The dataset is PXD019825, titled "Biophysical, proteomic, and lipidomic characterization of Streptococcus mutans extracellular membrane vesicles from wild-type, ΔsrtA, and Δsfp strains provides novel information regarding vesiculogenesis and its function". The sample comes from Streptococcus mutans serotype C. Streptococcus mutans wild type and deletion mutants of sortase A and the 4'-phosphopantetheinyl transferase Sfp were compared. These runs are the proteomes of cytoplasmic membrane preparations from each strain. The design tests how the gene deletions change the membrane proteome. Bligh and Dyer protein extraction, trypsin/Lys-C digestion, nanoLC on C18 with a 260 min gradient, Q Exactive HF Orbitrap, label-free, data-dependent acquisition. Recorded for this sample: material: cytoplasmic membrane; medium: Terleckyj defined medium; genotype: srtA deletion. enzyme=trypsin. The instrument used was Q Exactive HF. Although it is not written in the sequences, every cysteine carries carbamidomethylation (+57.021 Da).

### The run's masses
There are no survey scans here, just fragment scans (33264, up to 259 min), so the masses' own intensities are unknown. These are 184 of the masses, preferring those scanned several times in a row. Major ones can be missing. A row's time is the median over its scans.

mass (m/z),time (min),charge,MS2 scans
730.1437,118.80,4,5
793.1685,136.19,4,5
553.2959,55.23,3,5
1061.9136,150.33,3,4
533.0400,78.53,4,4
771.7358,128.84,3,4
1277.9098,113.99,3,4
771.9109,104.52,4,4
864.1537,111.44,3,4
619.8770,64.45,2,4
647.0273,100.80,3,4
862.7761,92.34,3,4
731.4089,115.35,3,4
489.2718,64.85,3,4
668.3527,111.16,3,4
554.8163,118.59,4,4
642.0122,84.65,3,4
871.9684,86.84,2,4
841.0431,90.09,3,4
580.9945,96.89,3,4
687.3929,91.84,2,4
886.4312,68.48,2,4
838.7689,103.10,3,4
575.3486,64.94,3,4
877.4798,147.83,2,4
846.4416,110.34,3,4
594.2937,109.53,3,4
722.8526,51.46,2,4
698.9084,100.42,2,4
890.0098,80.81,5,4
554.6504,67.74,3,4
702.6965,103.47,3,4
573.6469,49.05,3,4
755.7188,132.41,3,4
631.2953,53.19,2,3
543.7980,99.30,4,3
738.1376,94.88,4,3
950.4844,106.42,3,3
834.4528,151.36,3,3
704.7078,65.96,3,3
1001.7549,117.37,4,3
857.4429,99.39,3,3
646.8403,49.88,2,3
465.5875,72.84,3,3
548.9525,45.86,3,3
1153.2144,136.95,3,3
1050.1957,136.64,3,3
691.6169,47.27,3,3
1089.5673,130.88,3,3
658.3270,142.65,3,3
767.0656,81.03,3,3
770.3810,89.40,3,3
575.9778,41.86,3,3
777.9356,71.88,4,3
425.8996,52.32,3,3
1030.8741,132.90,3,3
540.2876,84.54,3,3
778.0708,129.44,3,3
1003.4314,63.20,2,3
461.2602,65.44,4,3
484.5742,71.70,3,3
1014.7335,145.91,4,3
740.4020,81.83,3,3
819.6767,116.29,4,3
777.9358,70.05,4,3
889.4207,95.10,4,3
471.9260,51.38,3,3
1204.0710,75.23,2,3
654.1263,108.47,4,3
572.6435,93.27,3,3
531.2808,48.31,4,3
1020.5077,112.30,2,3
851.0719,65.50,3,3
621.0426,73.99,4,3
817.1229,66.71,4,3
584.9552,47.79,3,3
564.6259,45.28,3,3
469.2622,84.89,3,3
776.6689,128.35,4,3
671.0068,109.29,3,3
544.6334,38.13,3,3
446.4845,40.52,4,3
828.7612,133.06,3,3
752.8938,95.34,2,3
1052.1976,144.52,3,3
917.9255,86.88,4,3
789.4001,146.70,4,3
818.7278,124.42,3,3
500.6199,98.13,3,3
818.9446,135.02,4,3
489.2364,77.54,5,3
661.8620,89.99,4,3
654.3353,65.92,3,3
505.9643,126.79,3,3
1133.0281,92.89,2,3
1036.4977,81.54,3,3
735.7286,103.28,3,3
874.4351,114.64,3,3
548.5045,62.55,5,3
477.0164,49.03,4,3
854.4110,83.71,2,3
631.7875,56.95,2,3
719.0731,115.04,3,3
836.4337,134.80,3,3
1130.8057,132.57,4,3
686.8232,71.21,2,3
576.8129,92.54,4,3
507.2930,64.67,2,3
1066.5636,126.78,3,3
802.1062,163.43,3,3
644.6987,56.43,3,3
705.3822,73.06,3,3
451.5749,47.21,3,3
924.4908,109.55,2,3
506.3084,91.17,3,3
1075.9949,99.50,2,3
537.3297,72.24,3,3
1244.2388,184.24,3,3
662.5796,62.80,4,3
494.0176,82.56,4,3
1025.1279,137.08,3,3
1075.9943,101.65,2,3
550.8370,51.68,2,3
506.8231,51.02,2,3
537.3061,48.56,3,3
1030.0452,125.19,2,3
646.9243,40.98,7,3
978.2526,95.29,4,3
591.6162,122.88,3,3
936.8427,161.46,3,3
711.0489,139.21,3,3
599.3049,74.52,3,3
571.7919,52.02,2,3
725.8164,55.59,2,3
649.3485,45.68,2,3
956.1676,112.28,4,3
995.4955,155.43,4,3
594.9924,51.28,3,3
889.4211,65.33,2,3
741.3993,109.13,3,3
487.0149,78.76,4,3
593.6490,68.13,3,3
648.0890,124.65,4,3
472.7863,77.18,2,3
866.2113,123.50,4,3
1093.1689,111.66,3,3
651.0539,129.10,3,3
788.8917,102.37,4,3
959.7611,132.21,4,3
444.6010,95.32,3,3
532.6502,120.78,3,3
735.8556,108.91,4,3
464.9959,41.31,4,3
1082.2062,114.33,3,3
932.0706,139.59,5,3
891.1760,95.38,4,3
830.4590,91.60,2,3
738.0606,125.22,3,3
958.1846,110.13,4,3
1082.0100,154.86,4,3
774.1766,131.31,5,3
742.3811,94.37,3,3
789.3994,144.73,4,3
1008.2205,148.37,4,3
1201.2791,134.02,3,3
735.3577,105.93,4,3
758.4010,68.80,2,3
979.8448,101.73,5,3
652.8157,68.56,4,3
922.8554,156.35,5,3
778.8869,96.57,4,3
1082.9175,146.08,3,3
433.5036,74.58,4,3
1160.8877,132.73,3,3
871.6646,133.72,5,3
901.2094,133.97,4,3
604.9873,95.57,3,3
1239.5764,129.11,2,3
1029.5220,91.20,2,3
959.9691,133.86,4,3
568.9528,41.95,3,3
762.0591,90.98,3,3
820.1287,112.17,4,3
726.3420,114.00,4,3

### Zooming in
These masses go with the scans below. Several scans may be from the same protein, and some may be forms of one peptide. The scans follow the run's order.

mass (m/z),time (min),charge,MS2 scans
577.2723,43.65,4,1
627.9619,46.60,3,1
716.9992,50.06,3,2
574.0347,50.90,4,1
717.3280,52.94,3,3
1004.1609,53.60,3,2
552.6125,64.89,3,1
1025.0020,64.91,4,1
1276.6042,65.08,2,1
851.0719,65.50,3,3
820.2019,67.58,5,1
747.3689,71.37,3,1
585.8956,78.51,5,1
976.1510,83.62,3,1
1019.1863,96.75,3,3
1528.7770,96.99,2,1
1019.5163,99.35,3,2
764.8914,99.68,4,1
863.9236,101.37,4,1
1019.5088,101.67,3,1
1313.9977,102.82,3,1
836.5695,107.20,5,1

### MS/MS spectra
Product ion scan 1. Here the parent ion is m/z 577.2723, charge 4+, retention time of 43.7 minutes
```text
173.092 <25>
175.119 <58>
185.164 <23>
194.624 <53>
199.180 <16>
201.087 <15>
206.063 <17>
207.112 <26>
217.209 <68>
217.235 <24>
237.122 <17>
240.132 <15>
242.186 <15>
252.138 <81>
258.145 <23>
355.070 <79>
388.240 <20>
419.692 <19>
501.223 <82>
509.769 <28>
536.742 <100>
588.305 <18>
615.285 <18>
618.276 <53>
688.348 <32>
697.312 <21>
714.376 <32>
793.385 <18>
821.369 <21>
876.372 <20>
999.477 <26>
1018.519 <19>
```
Peak annotations: 175.119: y1 +R | 388.240: y3 +GR | 194.624: y3²⁺ | 252.138: y4²⁺ +D | 419.692: y7²⁺ +YGN[Deamidated] | 501.223: y8²⁺ +Y | 536.742: y9²⁺ +A | 618.276: y10²⁺ +Y | 697.312: y12²⁺ +GT | 876.372: y15²⁺ +NED | 201.087: b2 +EA | 173.092: a2 | 242.186: int. LK
Likeliest peptide: EAILKNEDGTYAYYGN[Deamidated]DGRR - very high, 98%
Source protein: a variant or close relative of Glucosyltransferase-I (gtfB, P08987)

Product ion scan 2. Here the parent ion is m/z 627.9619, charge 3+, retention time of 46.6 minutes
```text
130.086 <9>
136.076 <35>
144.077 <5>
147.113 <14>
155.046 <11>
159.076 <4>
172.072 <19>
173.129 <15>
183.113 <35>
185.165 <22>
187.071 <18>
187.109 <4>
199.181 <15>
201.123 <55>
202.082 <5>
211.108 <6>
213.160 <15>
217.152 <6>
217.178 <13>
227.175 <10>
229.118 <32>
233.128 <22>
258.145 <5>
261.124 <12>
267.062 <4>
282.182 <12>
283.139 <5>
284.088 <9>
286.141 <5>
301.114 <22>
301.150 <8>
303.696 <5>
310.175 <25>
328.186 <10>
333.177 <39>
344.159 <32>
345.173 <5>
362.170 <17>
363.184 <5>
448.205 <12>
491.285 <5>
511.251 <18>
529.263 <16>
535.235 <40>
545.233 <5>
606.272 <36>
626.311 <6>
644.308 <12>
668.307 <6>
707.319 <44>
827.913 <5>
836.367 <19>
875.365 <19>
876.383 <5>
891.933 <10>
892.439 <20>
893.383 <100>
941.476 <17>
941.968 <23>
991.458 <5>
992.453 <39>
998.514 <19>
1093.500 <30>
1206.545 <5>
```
Peak annotations: 147.113: y1 +K | 333.177: y3 +GE | 448.205: y4 +N[Deamidated] | 535.235: y5 +S | 606.272: y6 +A | 707.319: y7 +T | 836.367: y8 +E | 893.383: y9 +G | 992.453: y10 +V | 1093.500: y11 +T | 229.118: b2 +EV | 328.186: b3 +V | 529.263: b5 +SN | 626.311: b6 +P | 130.086: y1-NH3 | 258.145: y2-H2O | 875.365: y9-H2O | 668.307: y13-H2O²⁺ | 211.108: b2-H2O | 310.175: b3-H2O | 511.251: b5-H2O | 201.123: a2 | 159.076: int. AS | 187.071: int. GE | 187.109: int. VS | 202.082: int. SN | 233.128: int. PY-CO | 261.124: int. PY | 283.139: int. VSN-H2O | 286.141: int. VGE | 301.150: int. VSN | 344.159: int. PYT-H2O | 362.170: int. PYT | 136.076: Imm-Y
Likeliest peptide: EVVSNPYTVGETASN[Deamidated]GEK - very high, 99%
Source protein: Glucosyltransferase-I (gtfB, P08987)

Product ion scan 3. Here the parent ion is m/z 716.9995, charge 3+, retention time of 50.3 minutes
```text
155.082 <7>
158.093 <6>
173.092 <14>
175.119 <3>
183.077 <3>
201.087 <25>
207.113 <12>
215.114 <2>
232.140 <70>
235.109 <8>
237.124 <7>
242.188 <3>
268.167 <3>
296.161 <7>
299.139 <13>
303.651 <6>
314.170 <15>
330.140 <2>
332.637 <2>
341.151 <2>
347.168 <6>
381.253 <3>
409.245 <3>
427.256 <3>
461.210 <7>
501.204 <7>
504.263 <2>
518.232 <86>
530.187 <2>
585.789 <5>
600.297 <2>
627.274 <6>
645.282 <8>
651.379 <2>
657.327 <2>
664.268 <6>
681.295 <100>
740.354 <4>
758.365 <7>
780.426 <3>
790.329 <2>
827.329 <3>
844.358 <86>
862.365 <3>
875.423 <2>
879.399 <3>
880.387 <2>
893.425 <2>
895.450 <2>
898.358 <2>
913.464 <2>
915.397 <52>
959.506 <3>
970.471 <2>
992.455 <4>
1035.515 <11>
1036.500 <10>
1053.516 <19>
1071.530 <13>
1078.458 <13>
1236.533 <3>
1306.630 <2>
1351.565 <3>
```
Relative to scan 1, the neutral mass is about 157.08 Da lighter. The peaks in common include that scan's b2 and y1. Moved by the same mass, divided by the ion's charge: that scan's y7²⁺ to 341.151 (y6²⁺ here).
Peak annotations: 175.119: y1 +R | 232.140: y2 +G | 347.168: y3 +D | 461.210: y4 +N | 518.232: y5 +G | 681.295: y6 +Y | 341.151: y6²⁺ | 844.358: y7 +Y | 915.397: y8 +A | 1078.458: y9 +Y | 1236.533: y11 +GT | 1351.565: y12 +D | 201.087: b2 +EA | 314.170: b3 +I | 427.256: b4 +L | 913.464: b8 | 1071.530: b10 +GT | 158.093: y1-NH3 | 215.114: y2-NH3 | 330.140: y3-NH3 | 501.204: y5-NH3 | 664.268: y6-NH3 | 332.637: y6-NH3²⁺ | 827.329: y7-NH3 | 183.077: b2-H2O | 296.161: b3-H2O | 409.245: b4-H2O | 651.379: b6-H2O | 780.426: b7-H2O | 895.450: b8-H2O | 1053.516: b10-H2O | 173.092: a2 | 207.113: int. YA-CO | 235.109: int. YA | 242.188: int. LK
Likeliest peptide: EAILKNEDGTYAYYGNDGR - very high, 99%
Source protein: a variant or close relative of Glucosyltransferase-I (gtfB, P08987)

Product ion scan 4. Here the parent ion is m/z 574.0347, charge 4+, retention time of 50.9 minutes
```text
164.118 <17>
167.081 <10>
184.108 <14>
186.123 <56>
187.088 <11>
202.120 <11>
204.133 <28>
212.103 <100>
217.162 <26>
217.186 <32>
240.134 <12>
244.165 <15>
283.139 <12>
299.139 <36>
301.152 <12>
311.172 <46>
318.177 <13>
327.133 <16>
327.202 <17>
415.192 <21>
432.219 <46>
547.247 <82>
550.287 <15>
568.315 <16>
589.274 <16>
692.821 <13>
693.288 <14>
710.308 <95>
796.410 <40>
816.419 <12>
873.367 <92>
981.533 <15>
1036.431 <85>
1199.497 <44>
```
Peak annotations: 204.133: y2 +GK | 318.177: y3 +N | 432.219: y4 +N | 547.247: y5 +D | 710.308: y6 +Y | 873.367: y7 +Y | 1036.431: y8 +Y | 1199.497: y9 +Y | 692.821: y11²⁺ +GK | 186.123: y2-H2O | 301.152: y3-NH3 | 415.192: y4-NH3 | 693.288: y6-NH3 | 184.108: int. PN-CO | 212.103: int. PN | 299.139: int. YY-CO | 311.172: int. PNV | 327.133: int. YY
Likeliest peptide: LPNVKEIDGKYYYYDNNGK - very high, 99%
Source protein: Glucosyltransferase-I (gtfB, P08987)

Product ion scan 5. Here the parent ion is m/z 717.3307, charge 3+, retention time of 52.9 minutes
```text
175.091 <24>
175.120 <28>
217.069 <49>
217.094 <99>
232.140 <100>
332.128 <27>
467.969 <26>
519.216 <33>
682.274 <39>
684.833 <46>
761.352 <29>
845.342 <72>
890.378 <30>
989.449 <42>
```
Against scan 3, the neutral mass is about 0.99 Da heavier. The peaks in common include that scan's y1 and y2. Shifted by that mass: scan 3's y5 to 519.216, y6 to 682.274, y7 to 845.342.
Peak annotations: 175.120: y1 +R | 232.140: y2 +G | 519.216: y5 +GN[Deamidated]D | 682.274: y6 +Y | 845.342: y7 +Y
Likeliest peptide: EAILKNEDGTYAYYGN[Deamidated]DGR - high, 85%
Source protein: a variant or close relative of Glucosyltransferase-I (gtfB, P08987)

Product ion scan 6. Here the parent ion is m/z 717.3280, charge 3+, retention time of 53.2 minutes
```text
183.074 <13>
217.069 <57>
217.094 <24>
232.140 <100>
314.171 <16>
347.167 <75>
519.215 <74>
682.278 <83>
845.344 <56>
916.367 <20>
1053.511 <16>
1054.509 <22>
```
Same precursor as scan 5 and at about the same time. The peaks in common include that scan's y2, y5, y6 and y7.
Peak annotations: 232.140: y2 +GR | 347.167: y3 +D | 519.215: y5 +GN[Deamidated] | 682.278: y6 +Y | 845.344: y7 +Y | 314.171: b3 +EAI | 183.074: b2-H2O | 1053.511: b10-H2O | 1054.509: b10-NH3
Likeliest peptide: EAILKNEDGTYAYYGN[Deamidated]DGR - high, 90%
Source protein: a variant or close relative of Glucosyltransferase-I (gtfB, P08987)

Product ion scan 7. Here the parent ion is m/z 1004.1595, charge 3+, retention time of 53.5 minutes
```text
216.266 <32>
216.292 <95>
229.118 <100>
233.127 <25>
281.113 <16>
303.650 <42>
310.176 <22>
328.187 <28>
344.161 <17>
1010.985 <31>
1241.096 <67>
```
Peak annotations: 1010.985: y19²⁺ | 1241.096: y23²⁺ | 229.118: b2 +EV | 328.187: b3 +V | 310.176: b3-H2O
Likeliest peptide: EVVSNPYTVGETASNGEKLQNQTTTVDK selected as M+1 - low, 55%
Source protein: Glucosyltransferase-I (gtfB, P08987), if the peptide is right

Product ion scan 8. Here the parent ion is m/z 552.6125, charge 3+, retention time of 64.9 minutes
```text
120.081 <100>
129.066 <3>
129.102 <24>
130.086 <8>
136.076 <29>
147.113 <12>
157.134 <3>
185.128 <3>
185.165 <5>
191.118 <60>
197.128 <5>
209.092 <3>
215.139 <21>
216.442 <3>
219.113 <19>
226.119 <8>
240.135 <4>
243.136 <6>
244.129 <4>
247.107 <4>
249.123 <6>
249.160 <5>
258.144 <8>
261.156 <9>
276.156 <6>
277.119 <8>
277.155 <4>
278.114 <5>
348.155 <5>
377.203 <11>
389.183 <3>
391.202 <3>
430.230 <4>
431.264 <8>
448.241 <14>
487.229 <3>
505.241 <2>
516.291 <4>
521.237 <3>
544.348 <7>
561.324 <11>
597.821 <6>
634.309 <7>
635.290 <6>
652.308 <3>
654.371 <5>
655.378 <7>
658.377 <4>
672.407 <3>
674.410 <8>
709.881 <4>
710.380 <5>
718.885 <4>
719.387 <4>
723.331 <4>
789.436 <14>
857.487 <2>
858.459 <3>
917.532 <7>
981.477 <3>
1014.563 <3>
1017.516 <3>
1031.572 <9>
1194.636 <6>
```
Peak annotations: 147.113: y1 +K | 261.156: y2 +N | 431.264: y4 +GI | 544.348: y5 +L | 672.407: y6 +Q | 857.487: y8 +NA | 391.202: b3 +QYV | 505.241: b4 +N | 652.308: b5 +F | 129.102: y1-H2O | 130.086: y1-NH3 | 244.129: y2-NH3 | 655.378: y6-NH3 | 487.229: b4-H2O | 634.309: b5-H2O | 635.290: b5-NH3 | 120.081: Imm-F | 136.076: Imm-Y
Likeliest peptide: QYVNFM[Oxidation]NAQLGINK - very high, 98%
Source protein: a variant or close relative of Glucosyltransferase-I (gtfB, P08987)
Probable second peptide in the scan: AFEIYNKDLLATEK/3 at m/z 552.29, with 219.113: b2 | 276.156: y2 | 348.155: b3 | 377.203: y3 | 448.241: y4 | 561.324: y5 | 674.410: y6 | 789.436: y7 | 917.532: y8 | 981.477: b8 | 1031.572: y9 | 1194.636: y10

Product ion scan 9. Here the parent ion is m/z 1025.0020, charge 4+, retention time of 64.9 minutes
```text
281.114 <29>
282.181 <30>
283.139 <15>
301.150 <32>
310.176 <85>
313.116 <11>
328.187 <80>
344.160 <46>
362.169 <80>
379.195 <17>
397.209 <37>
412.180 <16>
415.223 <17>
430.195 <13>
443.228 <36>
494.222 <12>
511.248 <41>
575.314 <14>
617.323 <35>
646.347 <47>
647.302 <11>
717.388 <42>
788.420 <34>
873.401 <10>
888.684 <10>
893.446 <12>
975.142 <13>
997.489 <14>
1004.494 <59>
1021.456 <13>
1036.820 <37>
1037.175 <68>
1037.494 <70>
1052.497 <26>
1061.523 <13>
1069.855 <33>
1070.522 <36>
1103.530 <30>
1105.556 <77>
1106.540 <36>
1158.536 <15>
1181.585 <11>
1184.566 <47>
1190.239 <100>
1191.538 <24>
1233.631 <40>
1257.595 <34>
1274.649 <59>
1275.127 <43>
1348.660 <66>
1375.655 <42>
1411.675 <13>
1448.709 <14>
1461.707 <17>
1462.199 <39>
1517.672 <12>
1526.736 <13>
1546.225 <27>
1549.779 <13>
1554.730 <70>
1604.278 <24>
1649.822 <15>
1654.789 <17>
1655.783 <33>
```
Peak annotations: 575.314: y5 | 646.347: y6 +A | 717.388: y7 +A | 788.420: y8 +A | 1004.494: y10 +SE | 1105.556: y11 +T | 1233.631: y12 +K | 617.323: y12²⁺ | 1348.660: y13 +D | 1649.822: y16 +TTV | 997.489: y19²⁺ +N[Deamidated]QT | 1061.523: y20²⁺ +Q | 1375.655: y26²⁺ | 1461.707: y28²⁺ +TA | 1554.730: y30²⁺ +GE | 1036.820: y30³⁺ | 1604.278: y31²⁺ +V | 1069.855: y31³⁺ | 1654.789: y32²⁺ +T | 1103.530: y32³⁺ | 1190.239: y34³⁺ +PY | 328.187: b3 +EVV | 415.223: b4 +S | 1052.497: b20²⁺ | 1275.127: b24²⁺ | 1546.225: y30-NH3²⁺ | 310.176: b3-H2O | 397.209: b4-H2O | 511.248: b5-H2O | 873.401: b8-NH3 | 1158.536: b11-NH3 | 283.139: int. VSN-H2O | 301.150: int. VSN | 344.160: int. PYT-H2O | 362.169: int. PYT | 647.302: int. PYTVGE | 1462.199: y28²⁺ iso1
Likeliest peptide: EVVSNPYTVGETASNGEKLQN[Deamidated]QTTTVDKTSEAAANNISK - low, 60% or EVVSNPYTVGETASNGEKLQNQ[Deamidated]TTTVDKTSEAAANNISK - very low, 20% or EVVSNPYTVGETASN[Deamidated]GEKLQNQTTTVDKTSEAAANNISK - very low, 10%
Source protein: Glucosyltransferase-I (gtfB, P08987)

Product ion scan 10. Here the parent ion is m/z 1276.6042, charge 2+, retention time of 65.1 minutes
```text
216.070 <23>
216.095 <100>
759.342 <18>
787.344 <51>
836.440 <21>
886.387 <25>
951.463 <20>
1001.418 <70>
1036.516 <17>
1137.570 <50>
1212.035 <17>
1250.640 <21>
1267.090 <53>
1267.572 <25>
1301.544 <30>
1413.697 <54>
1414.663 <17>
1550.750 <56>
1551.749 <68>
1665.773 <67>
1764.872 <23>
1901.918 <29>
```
Peak annotations: 836.440: y6 | 1036.516: y8 +AE | 1137.570: y9 +T | 1250.640: y10 +L | 1413.697: y11 +Y | 1550.750: y12 +H | 1665.773: y13 +D | 1764.872: y14 +V | 1901.918: y15 +H | 951.463: y15²⁺ | 787.344: b7 | 886.387: b8 +V | 1001.418: b9 +D | 1301.544: b11 +HY | 1414.663: b12 +L | 759.342: a7 | 1267.090: precursor-H2O²⁺ | 1267.572: precursor-NH3²⁺ | 216.095: int. QS | 1551.749: y12 iso1
Likeliest peptide: SAQSFEHVDHYLTAESWYRPK selected as M+1 - high, 90%
Source protein: Glucosyltransferase-I (gtfB, P08987)

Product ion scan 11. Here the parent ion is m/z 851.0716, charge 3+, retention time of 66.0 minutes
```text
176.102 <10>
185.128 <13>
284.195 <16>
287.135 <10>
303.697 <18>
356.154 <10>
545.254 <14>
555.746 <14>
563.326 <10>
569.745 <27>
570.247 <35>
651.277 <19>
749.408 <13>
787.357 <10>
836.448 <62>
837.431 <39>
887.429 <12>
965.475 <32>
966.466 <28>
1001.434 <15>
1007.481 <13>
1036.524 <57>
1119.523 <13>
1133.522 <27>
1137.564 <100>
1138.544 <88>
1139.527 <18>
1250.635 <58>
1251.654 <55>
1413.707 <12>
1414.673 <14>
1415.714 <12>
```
Peak annotations: 563.326: y4 | 749.408: y5 +W | 836.448: y6 +S | 965.475: y7 +E | 1036.524: y8 +A | 1137.564: y9 +T | 1250.635: y10 +L | 1413.707: y11 +Y | 287.135: b3 +SAQ | 1001.434: b9 | 569.745: b10²⁺ +H | 651.277: b11²⁺ +Y | 1007.481: y16-NH3²⁺ | 356.154: b4-H2O | 570.247: b10²⁺ iso1
Likeliest peptide: SAQSFEHVDHYLTAESWYRPK - very high, 99%
Source protein: Glucosyltransferase-I (gtfB, P08987)

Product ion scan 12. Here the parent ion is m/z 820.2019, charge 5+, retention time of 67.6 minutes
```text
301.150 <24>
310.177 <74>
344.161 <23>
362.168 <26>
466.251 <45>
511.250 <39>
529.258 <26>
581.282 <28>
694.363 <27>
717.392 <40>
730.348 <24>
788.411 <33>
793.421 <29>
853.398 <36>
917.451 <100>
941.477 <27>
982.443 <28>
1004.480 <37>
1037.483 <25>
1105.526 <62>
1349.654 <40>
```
Peak annotations: 788.411: y8 | 917.451: y9 +E | 1004.480: y10 +S | 1105.526: y11 +T
Likeliest peptide: EVVSNPYTVGETASN[Deamidated]GEKLQNQTTTVDKTSEAAANNISK - low, 40% or EVVSNPYTVGETASNGEKLQN[Deamidated]QTTTVDKTSEAAANNISK - very low, 5% or EVVSNPYTVGETASNGEKLQNQTTTVDKTSEAAANNISK selected as M+1 - very low, 5%
Source protein: Glucosyltransferase-I (gtfB, P08987), if the peptide is right

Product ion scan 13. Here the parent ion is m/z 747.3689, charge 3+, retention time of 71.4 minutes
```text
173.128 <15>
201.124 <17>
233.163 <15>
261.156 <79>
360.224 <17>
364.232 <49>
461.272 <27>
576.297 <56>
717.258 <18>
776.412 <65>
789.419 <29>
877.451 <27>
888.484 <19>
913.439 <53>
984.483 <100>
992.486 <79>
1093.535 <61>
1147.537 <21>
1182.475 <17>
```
Peak annotations: 261.156: y2 +NK | 360.224: y3 +V | 461.272: y4 +T | 576.297: y5 +D | 776.412: y7 +SI | 877.451: y8 +T | 992.486: y9 +D | 1093.535: y10 +T | 364.232: b3 +ILH | 913.439: b8 | 984.483: b9 +A | 1147.537: b10 +Y | 173.128: int. SI-CO | 201.124: int. SI
Likeliest peptide: ILHFDETGAYTDTSIDTVNK - high, 90%
Source protein: Glucosyltransferase-I (gtfB, P08987)

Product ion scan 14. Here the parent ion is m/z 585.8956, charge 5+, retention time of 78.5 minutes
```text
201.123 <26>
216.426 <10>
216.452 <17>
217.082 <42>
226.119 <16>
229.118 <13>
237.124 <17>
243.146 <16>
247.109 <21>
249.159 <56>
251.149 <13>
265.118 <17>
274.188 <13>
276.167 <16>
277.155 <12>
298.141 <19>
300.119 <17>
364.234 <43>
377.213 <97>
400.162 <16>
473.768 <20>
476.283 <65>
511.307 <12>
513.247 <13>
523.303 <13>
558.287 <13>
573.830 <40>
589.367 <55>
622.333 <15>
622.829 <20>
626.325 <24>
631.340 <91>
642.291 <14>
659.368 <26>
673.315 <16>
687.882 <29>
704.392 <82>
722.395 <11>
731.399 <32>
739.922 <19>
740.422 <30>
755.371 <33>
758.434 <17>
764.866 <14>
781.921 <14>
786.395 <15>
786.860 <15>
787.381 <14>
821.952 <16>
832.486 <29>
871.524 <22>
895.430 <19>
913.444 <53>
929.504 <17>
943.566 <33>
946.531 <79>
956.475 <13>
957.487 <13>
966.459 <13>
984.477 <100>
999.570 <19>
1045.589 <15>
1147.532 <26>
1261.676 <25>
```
Compared with scan 13, the neutral mass is about 685.36 Da heavier. Recurring here: that scan's b3, b8, b9 and b10. Moved by the same mass: scan 13's y2 to 946.531 (y8 here), y5 to 1261.676 (y11 here).
Peak annotations: 276.167: y2 +TR | 377.213: y3 +T | 476.283: y4 +V | 589.367: y5 +I | 704.392: y6 +D | 832.486: y7 +K | 946.531: y8 +N | 473.768: y8²⁺ | 523.303: y9²⁺ +V | 573.830: y10²⁺ +T | 1261.676: y11 +D | 631.340: y11²⁺ | 687.882: y12²⁺ +I | 731.399: y13²⁺ +S | 781.921: y14²⁺ +T | 513.247: y23⁵⁺ | 364.234: b3 +ILH | 511.307: b4 +F | 626.325: b5 +D | 755.371: b6 +E | 913.444: b8 +TG | 984.477: b9 +A | 1147.532: b10 +Y | 929.504: y8-NH3 | 622.333: y11-H2O²⁺ | 622.829: y11-NH3²⁺ | 722.395: y13-H2O²⁺ | 895.430: b8-H2O | 966.459: b9-H2O | 201.123: int. SI | 217.082: int. TD | 229.118: int. ID | 237.124: int. YT-CO | 243.146: int. NK | 247.109: int. YT-H2O | 251.149: int. LH | 265.118: int. YT | 400.162: int. HFD
Likeliest peptide: ILHFDETGAYTDTSIDTVNKDIVTTR - very high, 99%
Source protein: Glucosyltransferase-I (gtfB, P08987)

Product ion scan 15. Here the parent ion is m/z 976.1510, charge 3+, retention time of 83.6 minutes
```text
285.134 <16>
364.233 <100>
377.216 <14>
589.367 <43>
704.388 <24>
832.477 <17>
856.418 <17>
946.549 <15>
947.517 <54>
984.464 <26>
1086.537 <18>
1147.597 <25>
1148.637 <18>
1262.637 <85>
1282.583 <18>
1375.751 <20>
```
Against scan 14, the neutral mass is about 0.99 Da heavier. Recurring here: scan 14's b3, b9, y3, y5, y6 and y7. Moved by the same mass: that scan's y8 to 947.517, y11 to 1262.637.
Peak annotations: 377.216: y3 +TTR | 589.367: y5 +IV | 704.388: y6 +D | 832.477: y7 +K | 947.517: y8 +N[Deamidated] | 1262.637: y11 +DTV | 1375.751: y12 +I | 1086.537: y20²⁺ | 364.233: b3 +ILH | 856.418: b7 | 984.464: b9 +GA | 285.134: int. HF
Likeliest peptide: ILHFDETGAYTDTSIDTVN[Deamidated]KDIVTTR - high, 85%
Source protein: Glucosyltransferase-I (gtfB, P08987)

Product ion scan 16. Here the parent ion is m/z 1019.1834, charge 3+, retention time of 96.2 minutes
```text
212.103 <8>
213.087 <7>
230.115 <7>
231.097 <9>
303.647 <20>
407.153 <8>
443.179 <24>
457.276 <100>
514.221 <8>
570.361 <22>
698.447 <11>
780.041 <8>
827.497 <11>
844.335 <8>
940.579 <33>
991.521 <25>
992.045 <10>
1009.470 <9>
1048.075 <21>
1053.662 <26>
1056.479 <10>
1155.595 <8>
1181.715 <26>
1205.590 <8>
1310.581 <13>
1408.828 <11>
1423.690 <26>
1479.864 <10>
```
Peak annotations: 457.276: y4 | 570.361: y5 +L | 698.447: y6 +K | 827.497: y7 +E | 940.579: y8 +L | 1053.662: y9 +I | 1181.715: y10 +Q | 1408.828: y12 +NL | 1479.864: y13 +A | 991.521: y18²⁺ | 1048.075: y19²⁺ +I | 230.115: b2 +QT | 212.103: b2-H2O | 213.087: b2-NH3 | 443.179: b4-NH3 | 514.221: b5-NH3 | 844.335: b8-H2O | 1056.479: b10-H2O | 231.097: int. TE
Likeliest peptide: QTTEADTDVIDDSNAANLQILEKLPNVK - high, 90%
Source protein: Glucosyltransferase-I (gtfB, P08987)

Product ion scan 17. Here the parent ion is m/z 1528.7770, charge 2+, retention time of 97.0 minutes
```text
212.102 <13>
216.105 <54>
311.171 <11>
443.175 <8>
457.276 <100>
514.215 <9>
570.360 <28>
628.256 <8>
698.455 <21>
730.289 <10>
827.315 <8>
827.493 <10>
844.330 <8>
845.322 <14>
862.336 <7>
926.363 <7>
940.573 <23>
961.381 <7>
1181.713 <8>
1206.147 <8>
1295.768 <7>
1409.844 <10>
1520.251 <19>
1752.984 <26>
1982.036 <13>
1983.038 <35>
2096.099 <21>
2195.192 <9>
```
Relative to scan 16, the neutral mass is about 1.01 Da heavier. Shared peaks include scan 16's y4, y5, y6, y7, y8 and y10. Shifted by that mass: scan 16's y12 to 1409.844.
Peak annotations: 457.276: y4 | 570.360: y5 +L | 698.455: y6 +K | 827.493: y7 +E | 940.573: y8 +L | 1181.713: y10 +QI | 1409.844: y12 +N[Deamidated]L | 1752.984: y16 | 1983.038: y18 +DD | 2096.099: y19 +I | 2195.192: y20 +V | 1206.147: y22²⁺ +TD | 862.336: b8 | 212.102: b2-H2O | 443.175: b4-NH3 | 514.215: b5-NH3 | 628.256: b6-H2O | 730.289: b7-NH3 | 844.330: b8-H2O | 845.322: b8-NH3 | 1520.251: precursor-NH3²⁺ | 311.171: int. PNV
Likeliest peptide: QTTEADTDVIDDSNAAN[Deamidated]LQILEKLPNVK - low, 50% or QTTEADTDVIDDSN[Deamidated]AANLQILEKLPNVK - very low, 25% or QTTEADTDVIDDSNAANLQ[Deamidated]ILEKLPNVK - very low, 10%
Source protein: Glucosyltransferase-I (gtfB, P08987)

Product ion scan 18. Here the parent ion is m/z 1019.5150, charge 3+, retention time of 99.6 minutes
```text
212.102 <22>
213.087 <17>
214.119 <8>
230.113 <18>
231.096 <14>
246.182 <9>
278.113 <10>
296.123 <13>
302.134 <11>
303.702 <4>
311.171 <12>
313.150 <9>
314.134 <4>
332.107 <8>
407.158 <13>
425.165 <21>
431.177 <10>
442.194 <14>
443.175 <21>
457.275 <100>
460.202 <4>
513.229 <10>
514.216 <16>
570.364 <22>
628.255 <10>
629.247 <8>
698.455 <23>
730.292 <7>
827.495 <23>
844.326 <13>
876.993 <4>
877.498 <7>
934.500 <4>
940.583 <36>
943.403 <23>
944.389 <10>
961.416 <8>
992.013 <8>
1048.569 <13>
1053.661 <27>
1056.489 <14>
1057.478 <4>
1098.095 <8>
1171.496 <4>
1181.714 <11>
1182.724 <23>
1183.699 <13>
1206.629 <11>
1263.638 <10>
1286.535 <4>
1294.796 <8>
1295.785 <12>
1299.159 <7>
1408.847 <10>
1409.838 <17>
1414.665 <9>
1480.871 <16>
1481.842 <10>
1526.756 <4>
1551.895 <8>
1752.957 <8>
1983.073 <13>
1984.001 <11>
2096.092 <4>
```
Against scan 16, the neutral mass is about 0.99 Da heavier. Recurring here: scan 16's b2, y4, y5, y6, y7, y8, y9 and y10. Moved by the same mass, divided by the ion's charge: that scan's y12 to 1409.838, y13 to 1480.871, y18²⁺ to 992.013, y19²⁺ to 1048.569.
Peak annotations: 246.182: y2 +VK | 457.275: y4 +PN | 570.364: y5 +L | 698.455: y6 +K | 827.495: y7 +E | 940.583: y8 +L | 1053.661: y9 +I | 1181.714: y10 +Q | 1294.796: y11 +L | 1409.838: y12 +N[Deamidated] | 1480.871: y13 +A | 1551.895: y14 +A | 1752.957: y16 +SN | 876.993: y16²⁺ | 934.500: y17²⁺ +D | 1983.073: y18 +D | 992.013: y18²⁺ | 2096.092: y19 +I | 1048.569: y19²⁺ | 1098.095: y20²⁺ +V | 1263.638: y23²⁺ +DTD | 1299.159: y24²⁺ +A | 230.113: b2 +QT | 460.202: b4 +TE | 961.416: b9 | 212.102: b2-H2O | 213.087: b2-NH3 | 313.150: b3-H2O | 314.134: b3-NH3 | 442.194: b4-H2O | 443.175: b4-NH3 | 513.229: b5-H2O | 514.216: b5-NH3 | 628.255: b6-H2O | 629.247: b6-NH3 | 730.292: b7-NH3 | 844.326: b8-H2O | 943.403: b9-H2O | 944.389: b9-NH3 | 1056.489: b10-H2O | 1057.478: b10-NH3 | 1171.496: b11-H2O | 1286.535: b12-H2O | 214.119: int. NV | 231.096: int. TE | 302.134: int. TEA | 311.171: int. PNV | 332.107: int. DTD | 431.177: int. DTDV | 877.498: y16²⁺ iso1
Likeliest peptide: QTTEADTDVIDDSNAAN[Deamidated]LQILEKLPNVK - moderate, 80% or QTTEADTDVIDDSNAANLQ[Deamidated]ILEKLPNVK - very low, 10%
Source protein: Glucosyltransferase-I (gtfB, P08987)

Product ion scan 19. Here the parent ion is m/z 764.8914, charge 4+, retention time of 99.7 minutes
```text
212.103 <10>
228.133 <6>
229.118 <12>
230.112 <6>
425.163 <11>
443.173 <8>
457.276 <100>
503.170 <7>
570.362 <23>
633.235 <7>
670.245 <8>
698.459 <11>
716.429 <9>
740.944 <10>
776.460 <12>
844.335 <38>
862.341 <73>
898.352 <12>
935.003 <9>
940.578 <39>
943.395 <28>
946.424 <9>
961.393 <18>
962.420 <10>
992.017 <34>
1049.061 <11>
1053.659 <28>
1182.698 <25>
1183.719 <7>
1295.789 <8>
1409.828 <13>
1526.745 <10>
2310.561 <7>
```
Against scan 16, the neutral mass is about 1.01 Da heavier. Recurring here: that scan's b2, y4, y5, y6, y8 and y9. Moved by the same mass, divided by the ion's charge: scan 16's y10 to 1182.698, y12 to 1409.828, y18²⁺ to 992.017.
Peak annotations: 457.276: y4 | 570.362: y5 +L | 698.459: y6 +K | 940.578: y8 +LE | 1053.659: y9 +I | 1182.698: y10 +Q[Deamidated] | 1295.789: y11 +L | 1409.828: y12 +N | 740.944: y13²⁺ +A | 776.460: y14²⁺ +A | 992.017: y18²⁺ | 230.112: b2 +QT | 862.341: b8 | 961.393: b9 +V | 212.103: b2-H2O | 443.173: b4-NH3 | 844.335: b8-H2O | 943.395: b9-H2O | 228.133: int. NL | 229.118: int. ID
Likeliest peptide: QTTEADTDVIDDSNAANLQ[Deamidated]ILEKLPNVK - high, 95%
Source protein: Glucosyltransferase-I (gtfB, P08987)

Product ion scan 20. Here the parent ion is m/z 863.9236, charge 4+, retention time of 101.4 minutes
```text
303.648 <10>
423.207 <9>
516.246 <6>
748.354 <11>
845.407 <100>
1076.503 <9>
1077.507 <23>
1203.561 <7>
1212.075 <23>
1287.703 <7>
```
Peak annotations: 748.354: y6 | 845.407: y7 +P | 423.207: y7²⁺ | 516.246: y8²⁺ +W
Likeliest peptide: DGKTWTQSTEKDFRPLLMTWWPSQETQR - low, 60%
Source protein: Glucosyltransferase-I (gtfB, P08987), if the peptide is right

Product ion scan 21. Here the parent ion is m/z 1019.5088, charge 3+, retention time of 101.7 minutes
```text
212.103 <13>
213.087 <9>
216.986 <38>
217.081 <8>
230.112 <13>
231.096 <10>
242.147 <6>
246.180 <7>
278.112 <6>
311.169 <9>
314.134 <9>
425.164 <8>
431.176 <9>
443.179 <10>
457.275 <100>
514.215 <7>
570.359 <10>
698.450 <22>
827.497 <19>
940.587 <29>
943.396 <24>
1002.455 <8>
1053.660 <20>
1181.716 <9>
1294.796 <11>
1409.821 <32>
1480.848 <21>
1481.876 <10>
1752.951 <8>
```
Same neutral mass as scan 19, in a different charge state, but 2 min later. A modification may sit on another residue here, which would move the fragments between the two sites. The peaks in common include that scan's b2, y4, y5, y6, y8, y9 and y12.
Peak annotations: 246.180: y2 +VK | 457.275: y4 +PN | 570.359: y5 +L | 698.450: y6 +K | 827.497: y7 +E | 940.587: y8 +L | 1053.660: y9 +I | 1181.716: y10 +Q | 1294.796: y11 +L | 1409.821: y12 +N[Deamidated] | 1480.848: y13 +A | 1752.951: y16 +SNA | 230.112: b2 +QT | 212.103: b2-H2O | 213.087: b2-NH3 | 314.134: b3-NH3 | 443.179: b4-NH3 | 514.215: b5-NH3 | 943.396: b9-H2O | 217.081: int. DT | 231.096: int. TE | 242.147: int. LQ | 311.169: int. PNV | 431.176: int. DTDV
Likeliest peptide: QTTEADTDVIDDSNAAN[Deamidated]LQILEKLPNVK - high, 85%
Source protein: Glucosyltransferase-I (gtfB, P08987)

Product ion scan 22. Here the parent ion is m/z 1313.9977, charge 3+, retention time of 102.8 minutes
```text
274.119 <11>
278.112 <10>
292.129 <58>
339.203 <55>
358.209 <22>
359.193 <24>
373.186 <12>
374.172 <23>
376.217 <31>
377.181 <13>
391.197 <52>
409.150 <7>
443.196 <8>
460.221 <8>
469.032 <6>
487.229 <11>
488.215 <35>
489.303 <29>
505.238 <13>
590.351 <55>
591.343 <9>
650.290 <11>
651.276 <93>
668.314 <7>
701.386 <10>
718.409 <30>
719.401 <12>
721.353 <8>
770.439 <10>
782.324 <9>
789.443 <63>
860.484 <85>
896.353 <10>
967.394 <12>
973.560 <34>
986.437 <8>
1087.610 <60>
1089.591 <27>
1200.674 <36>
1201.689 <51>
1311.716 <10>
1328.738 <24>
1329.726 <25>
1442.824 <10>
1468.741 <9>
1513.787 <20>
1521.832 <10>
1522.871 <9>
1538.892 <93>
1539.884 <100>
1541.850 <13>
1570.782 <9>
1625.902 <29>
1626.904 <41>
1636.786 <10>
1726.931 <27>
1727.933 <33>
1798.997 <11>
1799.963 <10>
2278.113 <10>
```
Peak annotations: 376.217: y3 +QTK | 489.303: y4 +I | 590.351: y5 +T | 718.409: y6 +Q | 789.443: y7 +A | 860.484: y8 +A | 973.560: y9 +L | 1087.610: y10 +N | 1200.674: y11 +L | 1329.726: y12 +Q[Deamidated] | 1442.824: y13 +L | 1539.884: y14 +P | 770.439: y14²⁺ | 1626.904: y15 +S | 1727.933: y16 +T | 1798.997: y17 +A | 292.129: b2 +QY | 391.197: b3 +V | 505.238: b4 +N | 668.314: b5 +Y | 358.209: y3-H2O | 359.193: y3-NH3 | 701.386: y6-NH3 | 1311.716: y12-H2O | 1522.871: y14-NH3 | 274.119: b2-H2O | 373.186: b3-H2O | 374.172: b3-NH3 | 487.229: b4-H2O | 488.215: b4-NH3 | 650.290: b5-H2O | 651.276: b5-NH3 | 278.112: int. NY | 377.181: int. YVN
Likeliest peptide: QYVNYM[Oxidation]NGQLGIHQTYNTATSPLQ[Deamidated]LNLAAQTIQTK - moderate, 80% or QYVNYM[Oxidation]NGQLGIHQTYNTATSPLQLNLAAQTIQTK selected as M+1 - very low, 10%
Source protein: a variant or close relative of Glucosyltransferase-I (gtfB, P08987)

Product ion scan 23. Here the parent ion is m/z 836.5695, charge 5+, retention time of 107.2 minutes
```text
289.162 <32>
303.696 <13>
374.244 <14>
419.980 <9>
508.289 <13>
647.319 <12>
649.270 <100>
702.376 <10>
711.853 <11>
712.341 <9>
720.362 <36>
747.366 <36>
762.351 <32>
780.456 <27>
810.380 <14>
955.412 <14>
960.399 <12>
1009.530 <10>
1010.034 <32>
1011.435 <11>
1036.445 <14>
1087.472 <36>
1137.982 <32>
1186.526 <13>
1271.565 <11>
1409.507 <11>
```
Peak annotations: 289.162: y2 +NR | 649.270: y5 +NMD | 762.351: y6 +I | 960.399: y16²⁺
Likeliest peptide: NDKAANDHLSILEAWSYDDTPYLHDDGDNMINMDNR - low, 60%
Source protein: a variant or close relative of Glucosyltransferase-I (gtfB, P08987), if the peptide is right

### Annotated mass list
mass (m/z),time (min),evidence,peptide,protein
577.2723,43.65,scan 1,EAILKNEDGTYAYYGN[Deamidated]DGRR,a variant or close relative of gtfB
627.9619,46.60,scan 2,EVVSNPYTVGETASN[Deamidated]GEK,gtfB
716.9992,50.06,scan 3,EAILKNEDGTYAYYGNDGR,a variant or close relative of gtfB
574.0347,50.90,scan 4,LPNVKEIDGKYYYYDNNGK,gtfB
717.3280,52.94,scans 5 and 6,EAILKNEDGTYAYYGN[Deamidated]DGR,a variant or close relative of gtfB
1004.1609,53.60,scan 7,EVVSNPYTVGETASNGEKLQNQTTTVDK selected as M+1 (uncertain),"gtfB, if the peptide is right"
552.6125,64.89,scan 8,QYVNFM[Oxidation]NAQLGINK,a variant or close relative of gtfB
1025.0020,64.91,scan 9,EVVSNPYTVGETASNGEKLQN[Deamidated]QTTTVDKTSEAAANNISK (site uncertain),gtfB
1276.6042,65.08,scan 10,SAQSFEHVDHYLTAESWYRPK selected as M+1,gtfB
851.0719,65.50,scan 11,SAQSFEHVDHYLTAESWYRPK,gtfB
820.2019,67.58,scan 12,EVVSNPYTVGETASN[Deamidated]GEKLQNQTTTVDKTSEAAANNISK (only a guess),"gtfB, if the peptide is right"
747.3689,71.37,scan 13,ILHFDETGAYTDTSIDTVNK,gtfB
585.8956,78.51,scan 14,ILHFDETGAYTDTSIDTVNKDIVTTR,gtfB
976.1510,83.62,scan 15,ILHFDETGAYTDTSIDTVN[Deamidated]KDIVTTR,gtfB
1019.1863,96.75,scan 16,QTTEADTDVIDDSNAANLQILEKLPNVK,gtfB
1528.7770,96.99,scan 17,QTTEADTDVIDDSNAAN[Deamidated]LQILEKLPNVK (site uncertain),gtfB
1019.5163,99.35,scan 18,QTTEADTDVIDDSNAAN[Deamidated]LQILEKLPNVK (site uncertain),gtfB
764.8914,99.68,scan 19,QTTEADTDVIDDSNAANLQ[Deamidated]ILEKLPNVK,gtfB
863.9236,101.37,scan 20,DGKTWTQSTEKDFRPLLMTWWPSQETQR (uncertain),"gtfB, if the peptide is right"
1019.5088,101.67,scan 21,QTTEADTDVIDDSNAAN[Deamidated]LQILEKLPNVK,gtfB
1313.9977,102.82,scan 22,QYVNYM[Oxidation]NGQLGIHQTYNTATSPLQ[Deamidated]LNLAAQTIQTK (uncertain),a variant or close relative of gtfB
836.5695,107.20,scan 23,NDKAANDHLSILEAWSYDDTPYLHDDGDNMINMDNR (uncertain),"a variant or close relative of gtfB, if the peptide is right"

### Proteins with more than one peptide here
- Scans 1, 2, 3, 4, 5, 6, 8, 9, 10, 11, 13, 14, 15, 16, 17, 18, 19, 21 and 22: 11 peptides of Glucosyltransferase-I (gtfB, P08987) or of its close relatives. Scans 7, 12, 20 and 23 may belong here too.